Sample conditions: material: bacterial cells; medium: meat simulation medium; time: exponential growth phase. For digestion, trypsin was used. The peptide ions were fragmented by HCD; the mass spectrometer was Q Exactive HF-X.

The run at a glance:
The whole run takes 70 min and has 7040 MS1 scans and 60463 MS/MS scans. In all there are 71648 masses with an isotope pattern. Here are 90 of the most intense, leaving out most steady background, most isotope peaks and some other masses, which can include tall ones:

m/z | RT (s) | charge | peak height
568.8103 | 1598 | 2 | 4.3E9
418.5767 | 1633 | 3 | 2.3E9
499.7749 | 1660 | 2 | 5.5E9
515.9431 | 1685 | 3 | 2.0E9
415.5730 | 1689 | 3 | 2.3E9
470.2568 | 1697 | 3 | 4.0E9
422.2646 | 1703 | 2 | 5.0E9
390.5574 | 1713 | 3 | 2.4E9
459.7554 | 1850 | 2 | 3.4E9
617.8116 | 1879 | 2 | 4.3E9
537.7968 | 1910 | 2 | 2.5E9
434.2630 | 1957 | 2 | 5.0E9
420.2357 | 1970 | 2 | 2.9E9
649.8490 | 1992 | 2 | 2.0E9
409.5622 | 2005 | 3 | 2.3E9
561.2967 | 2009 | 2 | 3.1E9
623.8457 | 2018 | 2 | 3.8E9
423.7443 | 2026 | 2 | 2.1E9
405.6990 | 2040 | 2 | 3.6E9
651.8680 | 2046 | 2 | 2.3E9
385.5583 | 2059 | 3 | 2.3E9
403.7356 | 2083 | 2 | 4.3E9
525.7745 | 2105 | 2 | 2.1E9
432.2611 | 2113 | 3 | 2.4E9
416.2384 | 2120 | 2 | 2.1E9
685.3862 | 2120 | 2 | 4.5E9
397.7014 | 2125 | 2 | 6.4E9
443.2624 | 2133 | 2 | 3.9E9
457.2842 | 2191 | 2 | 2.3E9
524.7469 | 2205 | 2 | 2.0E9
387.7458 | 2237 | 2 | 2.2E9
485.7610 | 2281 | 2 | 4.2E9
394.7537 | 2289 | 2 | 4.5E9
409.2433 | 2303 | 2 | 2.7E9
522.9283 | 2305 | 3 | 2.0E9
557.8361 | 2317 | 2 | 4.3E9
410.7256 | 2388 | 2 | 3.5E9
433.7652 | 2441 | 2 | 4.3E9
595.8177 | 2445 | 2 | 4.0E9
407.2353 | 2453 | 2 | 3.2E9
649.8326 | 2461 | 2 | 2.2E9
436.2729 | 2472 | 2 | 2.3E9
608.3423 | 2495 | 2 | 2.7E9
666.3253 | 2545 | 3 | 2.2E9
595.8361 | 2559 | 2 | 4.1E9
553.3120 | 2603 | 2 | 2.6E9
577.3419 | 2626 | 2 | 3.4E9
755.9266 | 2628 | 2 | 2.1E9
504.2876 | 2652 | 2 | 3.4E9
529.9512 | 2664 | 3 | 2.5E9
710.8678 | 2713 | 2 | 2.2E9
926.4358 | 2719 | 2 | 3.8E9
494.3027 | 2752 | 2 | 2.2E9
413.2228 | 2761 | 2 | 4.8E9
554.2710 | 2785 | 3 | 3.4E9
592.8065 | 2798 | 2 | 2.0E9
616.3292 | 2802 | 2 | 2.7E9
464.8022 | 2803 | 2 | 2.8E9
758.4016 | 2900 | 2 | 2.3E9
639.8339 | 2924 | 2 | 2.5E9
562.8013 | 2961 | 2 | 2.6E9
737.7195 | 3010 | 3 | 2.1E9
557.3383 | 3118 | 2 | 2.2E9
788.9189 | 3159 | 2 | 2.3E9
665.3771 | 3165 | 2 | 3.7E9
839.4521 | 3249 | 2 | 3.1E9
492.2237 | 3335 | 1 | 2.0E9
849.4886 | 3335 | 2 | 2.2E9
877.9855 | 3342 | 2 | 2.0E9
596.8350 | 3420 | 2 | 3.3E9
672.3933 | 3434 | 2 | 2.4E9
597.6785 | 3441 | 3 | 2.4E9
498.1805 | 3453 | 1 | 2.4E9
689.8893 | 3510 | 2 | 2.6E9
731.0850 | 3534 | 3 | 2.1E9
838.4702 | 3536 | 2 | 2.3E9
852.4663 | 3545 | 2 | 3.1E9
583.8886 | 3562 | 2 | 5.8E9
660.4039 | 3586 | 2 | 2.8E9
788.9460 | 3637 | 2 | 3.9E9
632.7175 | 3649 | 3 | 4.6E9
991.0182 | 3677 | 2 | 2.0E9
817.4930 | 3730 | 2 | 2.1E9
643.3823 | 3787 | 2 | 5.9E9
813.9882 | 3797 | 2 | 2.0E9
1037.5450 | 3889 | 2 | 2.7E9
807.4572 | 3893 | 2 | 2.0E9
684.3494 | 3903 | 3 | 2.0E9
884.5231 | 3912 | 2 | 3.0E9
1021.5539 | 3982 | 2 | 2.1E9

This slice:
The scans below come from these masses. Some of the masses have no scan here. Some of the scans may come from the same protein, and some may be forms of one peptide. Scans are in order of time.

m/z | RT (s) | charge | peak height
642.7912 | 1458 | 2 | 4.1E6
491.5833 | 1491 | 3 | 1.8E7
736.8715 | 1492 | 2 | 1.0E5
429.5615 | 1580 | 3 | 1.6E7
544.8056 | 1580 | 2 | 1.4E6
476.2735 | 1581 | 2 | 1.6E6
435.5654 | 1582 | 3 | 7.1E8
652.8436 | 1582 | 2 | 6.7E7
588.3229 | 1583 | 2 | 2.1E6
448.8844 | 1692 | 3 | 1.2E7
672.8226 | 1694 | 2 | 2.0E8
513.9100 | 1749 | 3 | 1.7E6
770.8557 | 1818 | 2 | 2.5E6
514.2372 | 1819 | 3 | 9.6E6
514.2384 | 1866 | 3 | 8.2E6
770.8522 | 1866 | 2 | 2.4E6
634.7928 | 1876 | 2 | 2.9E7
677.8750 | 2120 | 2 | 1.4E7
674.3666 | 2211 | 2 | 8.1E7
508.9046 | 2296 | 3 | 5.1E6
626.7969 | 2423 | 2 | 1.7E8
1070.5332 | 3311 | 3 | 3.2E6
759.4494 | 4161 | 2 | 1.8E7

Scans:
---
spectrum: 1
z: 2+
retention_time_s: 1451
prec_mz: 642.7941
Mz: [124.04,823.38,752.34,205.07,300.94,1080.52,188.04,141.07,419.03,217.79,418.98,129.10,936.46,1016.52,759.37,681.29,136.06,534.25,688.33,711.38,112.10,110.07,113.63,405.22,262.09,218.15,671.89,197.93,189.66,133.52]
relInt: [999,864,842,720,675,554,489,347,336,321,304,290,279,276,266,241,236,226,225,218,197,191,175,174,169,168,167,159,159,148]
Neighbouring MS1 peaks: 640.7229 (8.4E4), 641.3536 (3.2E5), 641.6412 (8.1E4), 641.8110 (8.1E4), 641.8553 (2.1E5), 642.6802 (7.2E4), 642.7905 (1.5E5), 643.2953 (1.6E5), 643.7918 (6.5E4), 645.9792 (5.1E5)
Call: GM[Oxidation]GSLAAM[Oxidation]ENGSK - firm, 99%
From: Inosine-5'-monophosphate dehydrogenase (guaB, A0A1D2KFH5)
Fragment ions: y4 (405.22), y5 (534.25), y6 (681.29), y7 (752.34), y8 (823.38), y9 (936.46), y11 (1080.52), b2 (205.07), b3 (262.09), y1-H2O (129.10), y7-CH4SO (688.33), y8-CH4SO (759.37), y11-CH4SO (1016.52), b2-CH4SO (141.07)

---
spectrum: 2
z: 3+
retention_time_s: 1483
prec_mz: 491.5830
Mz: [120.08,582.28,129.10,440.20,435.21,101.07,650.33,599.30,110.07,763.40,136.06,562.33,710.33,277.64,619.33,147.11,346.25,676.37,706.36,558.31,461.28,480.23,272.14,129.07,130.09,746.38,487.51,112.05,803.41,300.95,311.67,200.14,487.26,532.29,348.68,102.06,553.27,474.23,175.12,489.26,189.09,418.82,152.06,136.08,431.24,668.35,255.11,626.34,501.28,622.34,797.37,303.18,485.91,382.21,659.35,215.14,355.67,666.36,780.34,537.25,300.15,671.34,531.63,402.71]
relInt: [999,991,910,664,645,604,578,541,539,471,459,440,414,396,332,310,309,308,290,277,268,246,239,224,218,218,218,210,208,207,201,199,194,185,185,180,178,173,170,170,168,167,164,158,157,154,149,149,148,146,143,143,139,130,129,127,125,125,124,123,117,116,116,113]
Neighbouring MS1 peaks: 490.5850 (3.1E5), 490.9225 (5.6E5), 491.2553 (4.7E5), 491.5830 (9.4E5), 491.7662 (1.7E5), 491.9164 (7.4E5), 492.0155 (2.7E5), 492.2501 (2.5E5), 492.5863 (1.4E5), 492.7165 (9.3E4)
Call: DRYFQSNTDAKK - firm, 99%
From: Inosine-5'-monophosphate dehydrogenase (guaB, A0A1D2KFH5)
Fragment ions: y1 (147.11), y3 (346.25), y4 (461.28), y5 (562.33), y6 (676.37), y7 (763.40), y7++ (382.21), b2 (272.14), b3 (435.21), b4 (582.28), b5 (710.33), b5++ (355.67), b6 (797.37), y1-H2O (129.10), y1-NH3 (130.09), y6-NH3 (659.35), y7-NH3 (746.38), b2-NH3 (255.11), b6-NH3 (780.34), prec-NH3+++ (485.91), imm. Q (101.07), imm. F (120.08), imm. Y (136.08)

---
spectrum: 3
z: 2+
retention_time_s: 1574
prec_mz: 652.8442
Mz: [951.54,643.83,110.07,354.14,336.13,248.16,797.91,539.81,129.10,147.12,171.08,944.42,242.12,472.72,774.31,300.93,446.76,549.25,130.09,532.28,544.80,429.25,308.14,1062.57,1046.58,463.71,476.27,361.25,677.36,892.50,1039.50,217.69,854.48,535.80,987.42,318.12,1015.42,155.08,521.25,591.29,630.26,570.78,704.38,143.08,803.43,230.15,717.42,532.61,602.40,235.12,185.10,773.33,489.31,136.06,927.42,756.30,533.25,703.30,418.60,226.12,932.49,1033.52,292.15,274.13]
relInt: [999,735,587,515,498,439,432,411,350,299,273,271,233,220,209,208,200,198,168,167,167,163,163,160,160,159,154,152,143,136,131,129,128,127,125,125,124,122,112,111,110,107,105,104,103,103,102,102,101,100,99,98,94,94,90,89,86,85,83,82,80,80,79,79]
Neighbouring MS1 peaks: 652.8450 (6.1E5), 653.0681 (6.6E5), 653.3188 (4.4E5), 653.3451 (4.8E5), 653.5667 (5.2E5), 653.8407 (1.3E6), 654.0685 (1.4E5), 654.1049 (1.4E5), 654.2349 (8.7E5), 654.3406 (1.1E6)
Call: ESHPHDIQITK - firm, 99%
From: Inosine-5'-monophosphate dehydrogenase (guaB, A0A1D2KFH5)
Fragment ions: y1 (147.12), y2 (248.16), y3 (361.25), y4 (489.31), y5 (602.40), y6 (717.42), y7 (854.48), y8 (951.54), y8++ (476.27), y9++ (544.80), b3 (354.14), b6 (703.30), b8++ (472.72), y1-H2O (129.10), y1-NH3 (130.09), y2-H2O (230.15), y9-H2O++ (535.80), b3-H2O (336.13), b8-H2O++ (463.71), b9-H2O (1039.50), b10-H2O++ (570.78), prec-H2O++ (643.83), internal HP (235.12), internal PHDIQI (704.38), imm. H (110.07)

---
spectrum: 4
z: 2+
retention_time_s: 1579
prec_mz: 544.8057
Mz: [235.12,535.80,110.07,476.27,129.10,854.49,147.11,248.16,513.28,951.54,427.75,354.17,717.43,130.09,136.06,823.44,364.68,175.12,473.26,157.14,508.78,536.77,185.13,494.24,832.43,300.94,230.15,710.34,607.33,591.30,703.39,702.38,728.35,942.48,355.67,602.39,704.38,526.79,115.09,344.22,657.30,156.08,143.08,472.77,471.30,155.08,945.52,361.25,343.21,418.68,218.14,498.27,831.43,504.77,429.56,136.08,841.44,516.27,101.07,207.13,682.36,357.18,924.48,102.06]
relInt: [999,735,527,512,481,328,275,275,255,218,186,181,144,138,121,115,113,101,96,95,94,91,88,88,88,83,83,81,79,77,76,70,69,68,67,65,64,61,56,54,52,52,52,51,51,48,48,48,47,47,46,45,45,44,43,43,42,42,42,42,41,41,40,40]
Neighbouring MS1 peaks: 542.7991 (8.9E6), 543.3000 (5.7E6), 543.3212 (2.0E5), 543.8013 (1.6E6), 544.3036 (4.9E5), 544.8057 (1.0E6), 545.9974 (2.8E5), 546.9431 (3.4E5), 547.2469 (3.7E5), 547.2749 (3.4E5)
Compared with scan 3, the neutral mass is about 216.08 Da lighter. The two peak together, so the shorter may have broken off the longer in the ion source. Shared peaks include that scan's y1, y2, y3, y5, y6, y7, y8 and y8++. Moved by the same mass, divided by the ion's charge: that scan's b8++ to 364.68 (b6++ here).
Call: HPHDIQITK - firm, 99%
From: Inosine-5'-monophosphate dehydrogenase (guaB, A0A1D2KFH5)
Fragment ions: y1 (147.11), y2 (248.16), y3 (361.25), y5 (602.39), y6 (717.43), y7 (854.49), y7++ (427.75), y8 (951.54), y8++ (476.27), b2 (235.12), b6 (728.35), b6++ (364.68), b7 (841.44), y1-H2O (129.10), y1-NH3 (130.09), y2-H2O (230.15), y4-H2O (471.30), b3-H2O (354.17), b6-H2O (710.34), b6-H2O++ (355.67), b7-H2O (823.44), b8-H2O (924.48), a2 (207.13), prec-H2O++ (535.80), internal DIQ (357.18), internal HDIQ (494.24), internal PHDIQ (591.30), internal PHDIQI (704.38), imm. Q (101.07), imm. H (110.07)

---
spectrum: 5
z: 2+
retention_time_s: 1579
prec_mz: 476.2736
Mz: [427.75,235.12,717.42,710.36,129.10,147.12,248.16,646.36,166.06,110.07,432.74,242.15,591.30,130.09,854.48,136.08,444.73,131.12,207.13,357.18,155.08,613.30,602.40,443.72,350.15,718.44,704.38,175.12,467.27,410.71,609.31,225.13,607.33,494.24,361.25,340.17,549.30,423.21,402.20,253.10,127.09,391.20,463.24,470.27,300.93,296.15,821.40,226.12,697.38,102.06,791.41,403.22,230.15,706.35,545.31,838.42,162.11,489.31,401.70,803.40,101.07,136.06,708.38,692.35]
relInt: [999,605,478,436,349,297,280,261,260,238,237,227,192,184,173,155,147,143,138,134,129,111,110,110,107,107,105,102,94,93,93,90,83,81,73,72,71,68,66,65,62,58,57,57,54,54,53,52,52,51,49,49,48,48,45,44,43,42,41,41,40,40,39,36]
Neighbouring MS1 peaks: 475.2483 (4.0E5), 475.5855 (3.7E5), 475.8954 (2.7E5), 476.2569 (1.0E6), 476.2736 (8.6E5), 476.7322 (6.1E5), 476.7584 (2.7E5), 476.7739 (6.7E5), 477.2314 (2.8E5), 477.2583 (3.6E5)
Compared with scan 4, the neutral mass is about 137.06 Da lighter. The two peak together, so the shorter may have broken off the longer in the ion source. Recurring here: that scan's y1, y2, y3, y5, y6, y7 and y7++. Moved by the same mass, divided by the ion's charge: that scan's b6 to 591.30 (b5 here), b6++ to 296.15 (b5++ here), b7 to 704.38 (b6 here).
Call: PHDIQITK - firm, 99%
From: Inosine-5'-monophosphate dehydrogenase (guaB, A0A1D2KFH5)
Fragment ions: y1 (147.12), y2 (248.16), y3 (361.25), y4 (489.31), y5 (602.40), y6 (717.42), y7 (854.48), y7++ (427.75), b2 (235.12), b3 (350.15), b4 (463.24), b5 (591.30), b5++ (296.15), b6 (704.38), b7++ (403.22), y1-H2O (129.10), y1-NH3 (130.09), y2-H2O (230.15), a2 (207.13), prec-H2O++ (467.27), internal IQ (242.15), internal HD (253.10), internal DIQ (357.18), internal DIQI (470.27), internal HDIQ (494.24), imm. Q (101.07), imm. H (110.07)

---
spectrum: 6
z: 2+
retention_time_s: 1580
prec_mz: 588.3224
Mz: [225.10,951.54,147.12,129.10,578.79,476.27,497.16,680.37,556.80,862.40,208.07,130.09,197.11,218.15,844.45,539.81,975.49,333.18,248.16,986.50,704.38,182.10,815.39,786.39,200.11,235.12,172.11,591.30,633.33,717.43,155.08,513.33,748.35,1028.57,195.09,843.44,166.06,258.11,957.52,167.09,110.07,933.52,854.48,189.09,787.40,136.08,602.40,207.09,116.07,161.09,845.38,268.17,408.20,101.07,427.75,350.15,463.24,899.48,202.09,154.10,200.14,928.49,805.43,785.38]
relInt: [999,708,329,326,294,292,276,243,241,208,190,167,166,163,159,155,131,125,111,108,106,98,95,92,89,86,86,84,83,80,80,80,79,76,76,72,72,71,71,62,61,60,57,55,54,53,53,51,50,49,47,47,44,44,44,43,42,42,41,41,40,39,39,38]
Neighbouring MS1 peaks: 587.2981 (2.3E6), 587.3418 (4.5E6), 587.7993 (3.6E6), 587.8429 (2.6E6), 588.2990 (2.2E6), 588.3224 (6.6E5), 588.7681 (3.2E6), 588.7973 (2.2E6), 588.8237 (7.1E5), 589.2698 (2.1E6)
Compared with scan 4, the neutral mass is about 87.03 Da heavier. The peaks in common include that scan's y1, y2, y5, y6, y7, y7++, y8 and y8++. Shifted by that mass, divided by the ion's charge: that scan's b6 to 815.39 (b7 here), b6++ to 408.20 (b7++ here).
Call: SHPHDIQITK - firm, 99%
From: Inosine-5'-monophosphate dehydrogenase (guaB, A0A1D2KFH5)
Fragment ions: y1 (147.12), y2 (248.16), y5 (602.40), y6 (717.43), y7 (854.48), y7++ (427.75), y8 (951.54), y8++ (476.27), b2 (225.10), b7 (815.39), b7++ (408.20), y1-H2O (129.10), y1-NH3 (130.09), b2-H2O (207.09), a2 (197.11), a7 (787.40), internal HP (235.12), internal PHD (350.15), internal PHDI (463.24), internal PHDIQ (591.30), internal PHDIQI (704.38), imm. Q (101.07), imm. H (110.07)

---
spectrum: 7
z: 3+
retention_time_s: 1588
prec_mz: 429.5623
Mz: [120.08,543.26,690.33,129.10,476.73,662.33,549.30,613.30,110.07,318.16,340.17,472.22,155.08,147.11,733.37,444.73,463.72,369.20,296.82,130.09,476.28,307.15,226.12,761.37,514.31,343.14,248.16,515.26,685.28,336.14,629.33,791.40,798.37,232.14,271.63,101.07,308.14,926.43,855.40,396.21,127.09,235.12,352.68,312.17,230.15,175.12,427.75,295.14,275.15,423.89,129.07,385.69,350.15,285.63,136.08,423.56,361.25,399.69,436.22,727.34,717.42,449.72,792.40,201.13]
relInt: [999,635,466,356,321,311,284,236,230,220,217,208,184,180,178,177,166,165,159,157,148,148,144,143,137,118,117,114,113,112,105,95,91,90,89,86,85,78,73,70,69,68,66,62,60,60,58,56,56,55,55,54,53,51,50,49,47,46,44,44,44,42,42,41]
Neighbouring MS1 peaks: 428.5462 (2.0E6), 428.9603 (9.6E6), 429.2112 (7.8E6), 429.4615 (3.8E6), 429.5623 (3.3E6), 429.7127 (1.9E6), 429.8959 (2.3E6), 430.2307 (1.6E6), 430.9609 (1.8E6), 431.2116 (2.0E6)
Against scan 3, this peptide measures about 18.01 Da lighter. Shared peaks include scan 3's y1, y2, y3, y6 and y8++. Moved by the same mass, divided by the ion's charge: scan 3's b3 to 336.14, b6 to 685.28, b8++ to 463.72.
Call: ES[Dehydrated]HPHDIQITK - tentative, 55%; or E[Dehydrated]SHPHDIQITK - speculative, 35%
Too few site-determining ions to place the modification firmly.
From: Inosine-5'-monophosphate dehydrogenase (guaB, A0A1D2KFH5)
Fragment ions, assuming the first: y1 (147.11), y2 (248.16), y3 (361.25), y6 (717.42), y7++ (427.75), y8++ (476.28), b3 (336.14), b5++ (285.63), b6 (685.28), b6++ (343.14), b7 (798.37), b7++ (399.69), b8 (926.43), b8++ (463.72), y1-H2O (129.10), y1-NH3 (130.09), y2-H2O (230.15), a3 (308.14), prec-H2O+++ (423.56), prec-NH3+++ (423.89), internal PHD (350.15), imm. Q (101.07), imm. H (110.07)

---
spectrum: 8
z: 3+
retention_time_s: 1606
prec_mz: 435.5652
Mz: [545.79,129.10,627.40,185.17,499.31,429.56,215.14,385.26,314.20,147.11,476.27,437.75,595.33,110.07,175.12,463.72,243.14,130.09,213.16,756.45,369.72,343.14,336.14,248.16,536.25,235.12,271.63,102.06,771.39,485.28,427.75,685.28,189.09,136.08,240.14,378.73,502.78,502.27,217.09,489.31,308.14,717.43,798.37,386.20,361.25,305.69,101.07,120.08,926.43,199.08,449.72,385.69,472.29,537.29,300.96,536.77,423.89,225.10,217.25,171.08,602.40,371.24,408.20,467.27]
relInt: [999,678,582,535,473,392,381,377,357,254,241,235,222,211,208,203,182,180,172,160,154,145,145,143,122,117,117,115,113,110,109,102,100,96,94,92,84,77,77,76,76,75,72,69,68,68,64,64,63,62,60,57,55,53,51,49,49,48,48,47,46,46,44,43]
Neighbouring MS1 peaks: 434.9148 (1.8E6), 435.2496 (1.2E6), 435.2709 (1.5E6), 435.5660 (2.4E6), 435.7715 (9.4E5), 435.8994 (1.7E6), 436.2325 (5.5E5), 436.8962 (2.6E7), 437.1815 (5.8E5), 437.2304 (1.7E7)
The same neutral mass as scan 3, at another charge. The peaks in common include that scan's y1, y2, y3, y4, y5, y6 and y8++.
Call: ESHPHDIQITK - firm, 99%
From: Inosine-5'-monophosphate dehydrogenase (guaB, A0A1D2KFH5)
Fragment ions: y1 (147.11), y2 (248.16), y3 (361.25), y4 (489.31), y5 (602.40), y6 (717.43), y7++ (427.75), y8++ (476.27), b2 (217.09), y1-H2O (129.10), y1-NH3 (130.09), y4-NH3 (472.29), y8-H2O++ (467.27), b2-H2O (199.08), b3-H2O (336.14), b6-H2O (685.28), b6-H2O++ (343.14), b7-H2O (798.37), b8-H2O (926.43), b8-H2O++ (463.72), a1 (102.06), a2 (189.09), prec-H2O+++ (429.56), imm. Q (101.07), imm. H (110.07)

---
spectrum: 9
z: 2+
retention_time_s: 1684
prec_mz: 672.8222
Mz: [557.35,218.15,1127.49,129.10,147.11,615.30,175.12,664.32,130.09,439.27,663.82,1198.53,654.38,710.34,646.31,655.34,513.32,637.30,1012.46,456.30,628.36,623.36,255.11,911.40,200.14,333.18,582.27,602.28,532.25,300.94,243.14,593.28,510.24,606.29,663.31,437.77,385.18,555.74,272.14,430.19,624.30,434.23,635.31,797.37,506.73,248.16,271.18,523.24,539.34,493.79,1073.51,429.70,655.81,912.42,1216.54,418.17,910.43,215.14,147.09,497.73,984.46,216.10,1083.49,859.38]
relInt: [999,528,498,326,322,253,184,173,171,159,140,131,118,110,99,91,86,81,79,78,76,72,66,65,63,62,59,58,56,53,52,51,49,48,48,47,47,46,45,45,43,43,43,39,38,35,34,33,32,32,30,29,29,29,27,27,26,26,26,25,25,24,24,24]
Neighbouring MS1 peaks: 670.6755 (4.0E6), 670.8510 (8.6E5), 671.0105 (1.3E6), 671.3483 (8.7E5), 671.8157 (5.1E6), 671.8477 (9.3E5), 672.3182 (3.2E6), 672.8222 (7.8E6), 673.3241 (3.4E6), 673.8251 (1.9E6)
Against scan 2, this peptide measures about 128.10 Da lighter. The peaks in common include that scan's b2, b4, b5, b6 and y1. Moved by the same mass: scan 2's y3 to 218.15 (y2 here), y4 to 333.18 (y3 here), y5 to 434.23 (y4 here), y7 to 635.31 (y6 here).
Call: DRYFQSNTDAK - firm, 99%
From: Inosine-5'-monophosphate dehydrogenase (guaB, A0A1D2KFH5)
Fragment ions: y1 (147.11), y2 (218.15), y3 (333.18), y4 (434.23), y6 (635.31), y8 (910.43), y9 (1073.51), y10++ (615.30), b2 (272.14), b4 (582.27), b5 (710.34), b6 (797.37), b7 (911.40), b8 (1012.46), b8++ (506.73), b9 (1127.49), b10 (1198.53), y1-H2O (129.10), y1-NH3 (130.09), y2-H2O (200.14), b2-NH3 (255.11), b3-NH3 (418.17), b8-H2O++ (497.73), b9-NH3++ (555.74), a8 (984.46), prec-H2O++ (663.82), prec-NH3++ (664.32), internal QS (216.10)

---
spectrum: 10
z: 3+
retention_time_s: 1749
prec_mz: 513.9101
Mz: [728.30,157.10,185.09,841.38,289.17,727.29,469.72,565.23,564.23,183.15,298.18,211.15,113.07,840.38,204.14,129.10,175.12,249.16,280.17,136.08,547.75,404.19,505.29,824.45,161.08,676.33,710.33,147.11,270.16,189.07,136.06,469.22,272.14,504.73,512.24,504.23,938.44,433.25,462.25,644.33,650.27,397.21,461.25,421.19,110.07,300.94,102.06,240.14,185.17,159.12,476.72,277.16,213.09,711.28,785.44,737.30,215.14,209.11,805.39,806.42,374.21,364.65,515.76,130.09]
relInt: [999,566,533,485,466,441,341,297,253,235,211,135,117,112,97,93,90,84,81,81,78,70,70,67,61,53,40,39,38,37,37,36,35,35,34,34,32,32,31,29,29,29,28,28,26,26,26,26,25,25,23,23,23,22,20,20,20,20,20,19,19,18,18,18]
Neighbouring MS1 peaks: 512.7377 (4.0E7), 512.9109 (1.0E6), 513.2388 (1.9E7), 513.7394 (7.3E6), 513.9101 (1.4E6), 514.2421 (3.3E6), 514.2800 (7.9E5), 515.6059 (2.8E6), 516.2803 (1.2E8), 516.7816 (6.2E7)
Call: GMGSLAAM[Oxidation]ENGSKDR - good, 90%
From: Inosine-5'-monophosphate dehydrogenase (guaB, A0A1D2KFH5)
Fragment ions: y1 (175.12), y7 (805.39), y8++ (476.72), y9++ (512.24), y10++ (547.75), y13++ (676.33), b2 (189.07), y2-H2O (272.14), y10-CH4SO++ (515.76), y13-CH4SO++ (644.33), a2 (161.08), imm. E (102.06)
Likely interfering peptide: SPIYC[Carbamidomethyl]DNR (2+), giving b2 (185.09), y2 (289.17), b3 (298.18), y3 (404.19), y4 (564.23), y5 (727.29), y6 (840.38)

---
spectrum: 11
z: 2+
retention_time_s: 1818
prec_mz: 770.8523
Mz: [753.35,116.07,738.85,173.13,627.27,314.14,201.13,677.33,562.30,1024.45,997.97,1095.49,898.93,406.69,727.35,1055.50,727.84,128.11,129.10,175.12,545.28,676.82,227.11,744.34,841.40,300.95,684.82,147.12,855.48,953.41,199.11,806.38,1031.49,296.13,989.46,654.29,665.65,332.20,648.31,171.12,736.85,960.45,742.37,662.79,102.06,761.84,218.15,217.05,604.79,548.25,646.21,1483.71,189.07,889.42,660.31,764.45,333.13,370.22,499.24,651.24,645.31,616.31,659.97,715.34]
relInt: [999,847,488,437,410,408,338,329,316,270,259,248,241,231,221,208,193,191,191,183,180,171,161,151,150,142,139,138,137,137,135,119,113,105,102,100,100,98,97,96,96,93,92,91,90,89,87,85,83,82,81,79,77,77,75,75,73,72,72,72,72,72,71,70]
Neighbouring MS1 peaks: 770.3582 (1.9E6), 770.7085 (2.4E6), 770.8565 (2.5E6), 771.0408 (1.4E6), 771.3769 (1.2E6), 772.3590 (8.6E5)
Relative to scan 10, this peptide measures about 0.98 Da heavier. Recurring here: that scan's b2 and y1. Moved by the same mass, divided by the ion's charge: scan 10's y7 to 806.38, y10++ to 548.25, y13++ to 676.82.
Call: GMGSLAAM[Oxidation]EN[Deamidated]GSKDR - firm, 99%
From: Inosine-5'-monophosphate dehydrogenase (guaB, A0A1D2KFH5)
Fragment ions: y1 (175.12), y5 (562.30), y6 (677.33), y7 (806.38), y8 (953.41), y9 (1024.45), y10 (1095.49), y10++ (548.25), y11++ (604.79), y12++ (648.31), y13++ (676.82), b2 (189.07), b4 (333.13), y5-NH3 (545.28), y6-NH3 (660.31), y8-CH4SO (889.42), y9-CH4SO (960.45), y10-CH4SO (1031.49), y12-CH4SO++ (616.31), b6-H2O (499.24), prec-CH4SO++ (738.85), prec-H2O++ (761.84), imm. E (102.06)

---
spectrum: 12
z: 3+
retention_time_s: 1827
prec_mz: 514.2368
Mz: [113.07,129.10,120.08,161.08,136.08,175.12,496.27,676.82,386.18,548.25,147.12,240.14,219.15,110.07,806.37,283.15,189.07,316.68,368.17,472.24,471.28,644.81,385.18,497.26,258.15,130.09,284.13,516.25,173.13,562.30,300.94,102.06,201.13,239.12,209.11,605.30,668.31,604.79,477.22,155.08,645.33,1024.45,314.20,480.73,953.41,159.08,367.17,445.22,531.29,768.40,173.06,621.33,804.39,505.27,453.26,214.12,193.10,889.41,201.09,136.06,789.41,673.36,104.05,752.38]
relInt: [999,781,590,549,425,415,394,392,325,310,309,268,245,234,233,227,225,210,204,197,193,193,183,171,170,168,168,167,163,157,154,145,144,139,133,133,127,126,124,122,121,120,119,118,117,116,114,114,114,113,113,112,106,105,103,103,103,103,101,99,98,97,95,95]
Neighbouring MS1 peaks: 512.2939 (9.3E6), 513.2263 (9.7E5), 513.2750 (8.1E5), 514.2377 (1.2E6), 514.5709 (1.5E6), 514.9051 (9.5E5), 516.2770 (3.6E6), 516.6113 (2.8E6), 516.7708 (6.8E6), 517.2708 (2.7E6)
The same neutral mass as scan 11, in a different charge state and at about the same time. Recurring here: scan 11's y1, y5, y7, y8, y9, y10++, y11++ and y13++.
Call: GMGSLAAM[Oxidation]EN[Deamidated]GSKDR - good, 95%
From: Inosine-5'-monophosphate dehydrogenase (guaB, A0A1D2KFH5)
Fragment ions: y1 (175.12), y5 (562.30), y7 (806.37), y8 (953.41), y9 (1024.45), y10++ (548.25), y11++ (604.79), y13++ (676.82), b2 (189.07), y8-CH4SO (889.41), y10-CH4SO++ (516.25), y13-CH4SO++ (644.81), y13-NH3++ (668.31), a2 (161.08), internal GSL-H2O (240.14), internal GSL (258.15), imm. E (102.06), imm. M (104.05), y11++ iso1 (605.30)

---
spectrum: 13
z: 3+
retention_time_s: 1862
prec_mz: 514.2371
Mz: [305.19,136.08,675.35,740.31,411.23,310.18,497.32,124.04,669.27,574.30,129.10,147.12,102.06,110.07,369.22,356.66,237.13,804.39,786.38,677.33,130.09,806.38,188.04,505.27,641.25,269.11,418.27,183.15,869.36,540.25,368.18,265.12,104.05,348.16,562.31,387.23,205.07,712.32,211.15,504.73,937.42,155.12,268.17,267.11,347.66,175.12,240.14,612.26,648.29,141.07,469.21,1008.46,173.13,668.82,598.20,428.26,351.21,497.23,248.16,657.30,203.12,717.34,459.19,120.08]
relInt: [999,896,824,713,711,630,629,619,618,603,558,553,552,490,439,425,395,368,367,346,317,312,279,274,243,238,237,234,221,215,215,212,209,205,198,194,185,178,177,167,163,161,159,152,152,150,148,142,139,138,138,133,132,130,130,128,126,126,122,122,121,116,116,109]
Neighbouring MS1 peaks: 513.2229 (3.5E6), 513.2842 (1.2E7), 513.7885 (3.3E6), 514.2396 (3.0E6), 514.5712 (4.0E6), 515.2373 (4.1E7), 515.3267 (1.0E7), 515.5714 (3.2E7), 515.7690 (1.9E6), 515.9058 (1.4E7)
The same neutral mass as scan 11, at another charge. A modification may sit on another residue here, which would move the fragments between the two sites. The peaks in common include scan 11's y1, y5, y6 and y7.
Call: GM[Oxidation]GSLAAMEN[Deamidated]GSKDR - good, 90%
From: Inosine-5'-monophosphate dehydrogenase (guaB, A0A1D2KFH5)
Fragment ions: y1 (175.12), y5 (562.31), y6 (677.33), y7 (806.38), y8 (937.42), y8++ (469.21), y9 (1008.46), y9++ (504.73), y10++ (540.25), y13++ (668.82), b2 (205.07), b2-CH4SO (141.07), imm. E (102.06), imm. M (104.05)

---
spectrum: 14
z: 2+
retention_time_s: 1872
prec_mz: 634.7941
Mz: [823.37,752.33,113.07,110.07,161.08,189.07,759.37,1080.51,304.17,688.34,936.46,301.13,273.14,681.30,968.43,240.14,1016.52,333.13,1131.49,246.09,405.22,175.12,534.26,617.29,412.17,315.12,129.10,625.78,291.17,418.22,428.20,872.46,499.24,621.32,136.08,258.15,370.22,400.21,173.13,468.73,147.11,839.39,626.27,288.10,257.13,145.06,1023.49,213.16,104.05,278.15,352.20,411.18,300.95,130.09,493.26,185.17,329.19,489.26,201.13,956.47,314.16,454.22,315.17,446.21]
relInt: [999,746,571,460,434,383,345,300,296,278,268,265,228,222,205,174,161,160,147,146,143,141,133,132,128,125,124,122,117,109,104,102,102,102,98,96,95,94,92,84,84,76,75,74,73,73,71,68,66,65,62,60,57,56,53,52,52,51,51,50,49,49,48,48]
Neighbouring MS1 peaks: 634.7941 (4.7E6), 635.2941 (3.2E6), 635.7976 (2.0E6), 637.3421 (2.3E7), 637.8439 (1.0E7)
Against scan 1, this peptide measures about 16.00 Da lighter. Shared peaks include scan 1's y4, y5, y6, y7, y8, y9 and y11. Shifted by that mass: scan 1's b2 to 189.07, b3 to 246.09.
Call: GMGSLAAM[Oxidation]ENGSK - firm, 99%
From: Inosine-5'-monophosphate dehydrogenase (guaB, A0A1D2KFH5)
Fragment ions: y1 (147.11), y3 (291.17), y4 (405.22), y5 (534.26), y6 (681.30), y7 (752.33), y8 (823.37), y9 (936.46), y9++ (468.73), y10 (1023.49), y11 (1080.51), b2 (189.07), b3 (246.09), b4 (333.13), b5 (446.21), y1-H2O (129.10), y1-NH3 (130.09), y7-CH4SO (688.34), y8-CH4SO (759.37), y9-CH4SO (872.46), y11-CH4SO (1016.52), b4-H2O (315.12), b5-H2O (428.20), b6-H2O (499.24), a2 (161.08), a5 (418.22), prec-NH3++ (626.27), internal GS (145.06), internal SL-CO (173.13), internal SL (201.13), internal GSL-H2O (240.14), internal GSL (258.15), internal GSLA (329.19), imm. M (104.05)

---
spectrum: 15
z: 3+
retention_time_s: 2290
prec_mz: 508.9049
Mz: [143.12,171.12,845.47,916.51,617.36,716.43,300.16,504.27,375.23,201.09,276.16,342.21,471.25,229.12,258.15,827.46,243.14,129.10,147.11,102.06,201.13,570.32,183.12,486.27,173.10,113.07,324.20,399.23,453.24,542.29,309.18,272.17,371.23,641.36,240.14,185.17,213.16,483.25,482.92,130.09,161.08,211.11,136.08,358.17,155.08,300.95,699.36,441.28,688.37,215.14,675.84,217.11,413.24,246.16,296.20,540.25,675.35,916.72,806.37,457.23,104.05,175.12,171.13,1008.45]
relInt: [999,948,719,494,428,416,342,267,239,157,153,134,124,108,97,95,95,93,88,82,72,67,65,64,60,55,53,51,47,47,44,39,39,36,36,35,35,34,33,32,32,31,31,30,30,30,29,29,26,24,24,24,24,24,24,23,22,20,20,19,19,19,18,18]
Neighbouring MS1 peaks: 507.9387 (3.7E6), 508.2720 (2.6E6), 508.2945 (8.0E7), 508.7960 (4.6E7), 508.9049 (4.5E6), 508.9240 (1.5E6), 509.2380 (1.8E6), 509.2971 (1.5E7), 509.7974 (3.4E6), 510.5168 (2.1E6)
Call: unidentified

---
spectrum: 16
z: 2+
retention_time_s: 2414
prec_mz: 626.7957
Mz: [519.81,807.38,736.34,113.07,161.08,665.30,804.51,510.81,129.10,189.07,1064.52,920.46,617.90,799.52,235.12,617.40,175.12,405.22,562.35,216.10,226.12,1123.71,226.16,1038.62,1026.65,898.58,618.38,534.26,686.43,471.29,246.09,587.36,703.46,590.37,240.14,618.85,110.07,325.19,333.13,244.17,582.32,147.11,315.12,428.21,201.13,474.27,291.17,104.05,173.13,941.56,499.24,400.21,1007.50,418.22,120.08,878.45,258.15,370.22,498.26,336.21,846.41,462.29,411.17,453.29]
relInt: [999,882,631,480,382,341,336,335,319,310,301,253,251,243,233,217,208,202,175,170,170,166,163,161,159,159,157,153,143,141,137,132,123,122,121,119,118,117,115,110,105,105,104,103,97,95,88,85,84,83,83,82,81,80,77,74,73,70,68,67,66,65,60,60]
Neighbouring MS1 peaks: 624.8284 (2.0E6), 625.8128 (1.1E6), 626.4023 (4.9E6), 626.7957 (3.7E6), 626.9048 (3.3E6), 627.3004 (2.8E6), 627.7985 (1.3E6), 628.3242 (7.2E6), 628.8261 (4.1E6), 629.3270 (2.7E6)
Relative to scan 14, this peptide measures about 16.00 Da lighter. Recurring here: that scan's b2, b3, b4, y1, y3, y4 and y5. Moved by the same mass: that scan's y6 to 665.30, y7 to 736.34, y8 to 807.38, y9 to 920.46, y10 to 1007.50.
Call: GMGSLAAMENGSK - firm, 99%
From: Inosine-5'-monophosphate dehydrogenase (guaB, A0A1D2KFH5)
Fragment ions: y1 (147.11), y3 (291.17), y4 (405.22), y5 (534.26), y6 (665.30), y7 (736.34), y8 (807.38), y9 (920.46), y10 (1007.50), y11 (1064.52), b2 (189.07), b3 (246.09), b4 (333.13), y1-H2O (129.10), b4-H2O (315.12), b6-H2O (499.24), a2 (161.08), internal GSL-H2O (240.14), internal GSL (258.15), imm. M (104.05)
Likely interfering peptide: KPQVLVLTPTR (2+), giving y1 (175.12), b2 (226.16), b4 (453.29), y4 (474.27), y5 (587.36), y6 (686.43), y7 (799.52), y8 (898.58), y9 (1026.65), y10 (1123.71)

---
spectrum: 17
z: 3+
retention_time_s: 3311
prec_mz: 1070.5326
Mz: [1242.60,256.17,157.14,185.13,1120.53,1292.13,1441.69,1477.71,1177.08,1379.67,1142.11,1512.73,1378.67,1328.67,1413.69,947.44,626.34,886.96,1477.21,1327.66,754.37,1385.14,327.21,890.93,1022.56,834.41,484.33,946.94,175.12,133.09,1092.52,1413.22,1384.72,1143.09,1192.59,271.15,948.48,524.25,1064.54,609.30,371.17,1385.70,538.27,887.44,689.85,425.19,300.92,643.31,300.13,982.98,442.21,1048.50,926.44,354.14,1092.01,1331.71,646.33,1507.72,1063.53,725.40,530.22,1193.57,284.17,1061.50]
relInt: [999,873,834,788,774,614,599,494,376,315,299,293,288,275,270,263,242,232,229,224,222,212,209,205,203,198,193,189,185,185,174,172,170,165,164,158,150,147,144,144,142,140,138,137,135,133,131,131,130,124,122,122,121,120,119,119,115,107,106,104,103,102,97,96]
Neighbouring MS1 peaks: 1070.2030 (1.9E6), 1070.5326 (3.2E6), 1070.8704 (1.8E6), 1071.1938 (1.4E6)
Call: AIAAGGNAVMLGSMLAGTDESPGDTEIYQGRR at M+1 - firm, 99%
From: Inosine-5'-monophosphate dehydrogenase (guaB, A0A1D2KFH5)
Fragment ions: y1 (175.12), y8 (1022.56), y11++ (646.33), y12 (1378.67), y12++ (689.85), y13 (1507.72), y13++ (754.37), y16++ (890.93), y17++ (926.44), y18++ (982.98), y19++ (1048.50), y20++ (1092.01), y21++ (1120.53), y22++ (1177.08), y23++ (1242.60), y24++ (1292.13), y25++ (1327.66), y28++ (1441.69), y29++ (1477.21), y30++ (1512.73), b2 (185.13), b3 (256.17), b4 (327.21), b8 (626.34), b9 (725.40), b7-NH3 (538.27), b8-NH3 (609.30), a2 (157.14), prec-NH3+++ (1064.54), internal AGGN (300.13), y20++ iso1 (1092.52), y12 iso1 (1379.67), y29++ iso1 (1477.71)

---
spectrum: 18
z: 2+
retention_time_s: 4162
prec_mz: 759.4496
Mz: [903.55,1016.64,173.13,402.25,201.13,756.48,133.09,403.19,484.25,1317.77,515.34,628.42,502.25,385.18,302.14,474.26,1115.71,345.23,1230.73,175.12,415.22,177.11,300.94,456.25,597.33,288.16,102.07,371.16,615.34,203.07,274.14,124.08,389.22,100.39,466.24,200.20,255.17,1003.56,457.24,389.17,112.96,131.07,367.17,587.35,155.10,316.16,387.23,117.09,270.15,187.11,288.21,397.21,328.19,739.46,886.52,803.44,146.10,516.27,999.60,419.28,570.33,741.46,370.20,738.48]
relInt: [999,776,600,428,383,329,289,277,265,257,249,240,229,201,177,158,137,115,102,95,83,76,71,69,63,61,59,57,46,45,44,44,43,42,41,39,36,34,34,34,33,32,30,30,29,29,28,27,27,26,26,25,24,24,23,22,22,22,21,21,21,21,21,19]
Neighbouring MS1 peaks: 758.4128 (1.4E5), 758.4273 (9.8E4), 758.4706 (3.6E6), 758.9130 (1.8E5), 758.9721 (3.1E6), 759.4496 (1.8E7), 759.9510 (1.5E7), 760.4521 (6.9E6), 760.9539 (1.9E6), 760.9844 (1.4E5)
Call: SLSDVIFQLIGGLR - firm, 99%
From: Inosine-5'-monophosphate dehydrogenase (guaB, A0A1D2KFH5)
Fragment ions: y1 (175.12), y2 (288.21), y3 (345.23), y4 (402.25), y5 (515.34), y6 (628.42), y7 (756.48), y8 (903.55), y9 (1016.64), y10 (1115.71), y11 (1230.73), y12 (1317.77), b2 (201.13), b3 (288.16), b4 (403.19), b5 (502.25), b6 (615.34), b9 (1003.56), y7-NH3 (739.46), y8-NH3 (886.52), y9-NH3 (999.60), b3-H2O (270.15), b4-H2O (385.18), b5-H2O (484.25), b6-H2O (597.33), a2 (173.13), a5 (474.26), a6 (587.35), internal SD (203.07), internal SDV (302.14), internal LSD (316.16), internal DVI (328.19), internal IFQ (389.22), internal LSDV (415.22)

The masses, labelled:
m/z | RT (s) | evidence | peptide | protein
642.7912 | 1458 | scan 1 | GM[Oxidation]GSLAAM[Oxidation]ENGSK | guaB
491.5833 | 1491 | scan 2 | DRYFQSNTDAKK | guaB
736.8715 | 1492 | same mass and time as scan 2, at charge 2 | DRYFQSNTDAKK | guaB
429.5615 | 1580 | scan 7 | ES[Dehydrated]HPHDIQITK (site uncertain) | guaB
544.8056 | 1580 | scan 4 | HPHDIQITK | guaB
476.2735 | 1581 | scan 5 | PHDIQITK | guaB
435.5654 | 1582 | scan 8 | ESHPHDIQITK | guaB
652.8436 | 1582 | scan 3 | ESHPHDIQITK | guaB
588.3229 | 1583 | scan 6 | SHPHDIQITK | guaB
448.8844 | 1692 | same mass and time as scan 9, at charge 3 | DRYFQSNTDAK | guaB
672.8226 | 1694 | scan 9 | DRYFQSNTDAK | guaB
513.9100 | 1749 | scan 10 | GMGSLAAM[Oxidation]ENGSKDR | guaB
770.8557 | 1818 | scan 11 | GMGSLAAM[Oxidation]EN[Deamidated]GSKDR | guaB
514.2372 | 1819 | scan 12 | GMGSLAAM[Oxidation]EN[Deamidated]GSKDR | guaB
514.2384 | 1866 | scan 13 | GM[Oxidation]GSLAAMEN[Deamidated]GSKDR | guaB
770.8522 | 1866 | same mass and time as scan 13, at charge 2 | GM[Oxidation]GSLAAMEN[Deamidated]GSKDR | guaB
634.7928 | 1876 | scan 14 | GMGSLAAM[Oxidation]ENGSK | guaB
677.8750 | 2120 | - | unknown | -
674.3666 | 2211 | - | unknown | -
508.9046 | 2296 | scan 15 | unknown | -
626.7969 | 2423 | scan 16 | GMGSLAAMENGSK | guaB
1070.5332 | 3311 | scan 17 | AIAAGGNAVMLGSMLAGTDESPGDTEIYQGRR at M+1 | guaB
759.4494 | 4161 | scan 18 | SLSDVIFQLIGGLR | guaB

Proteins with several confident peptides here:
- Scans 1, 2, 3, 4, 5, 6, 7, 8, 9, 10, 11, 12, 13, 14, 16, 17 and 18: 10 peptides of Inosine-5'-monophosphate dehydrogenase (guaB, A0A1D2KFH5). These scans cover residues 353-384, 390-414, 429-442 and 472-482 of its 491 residues.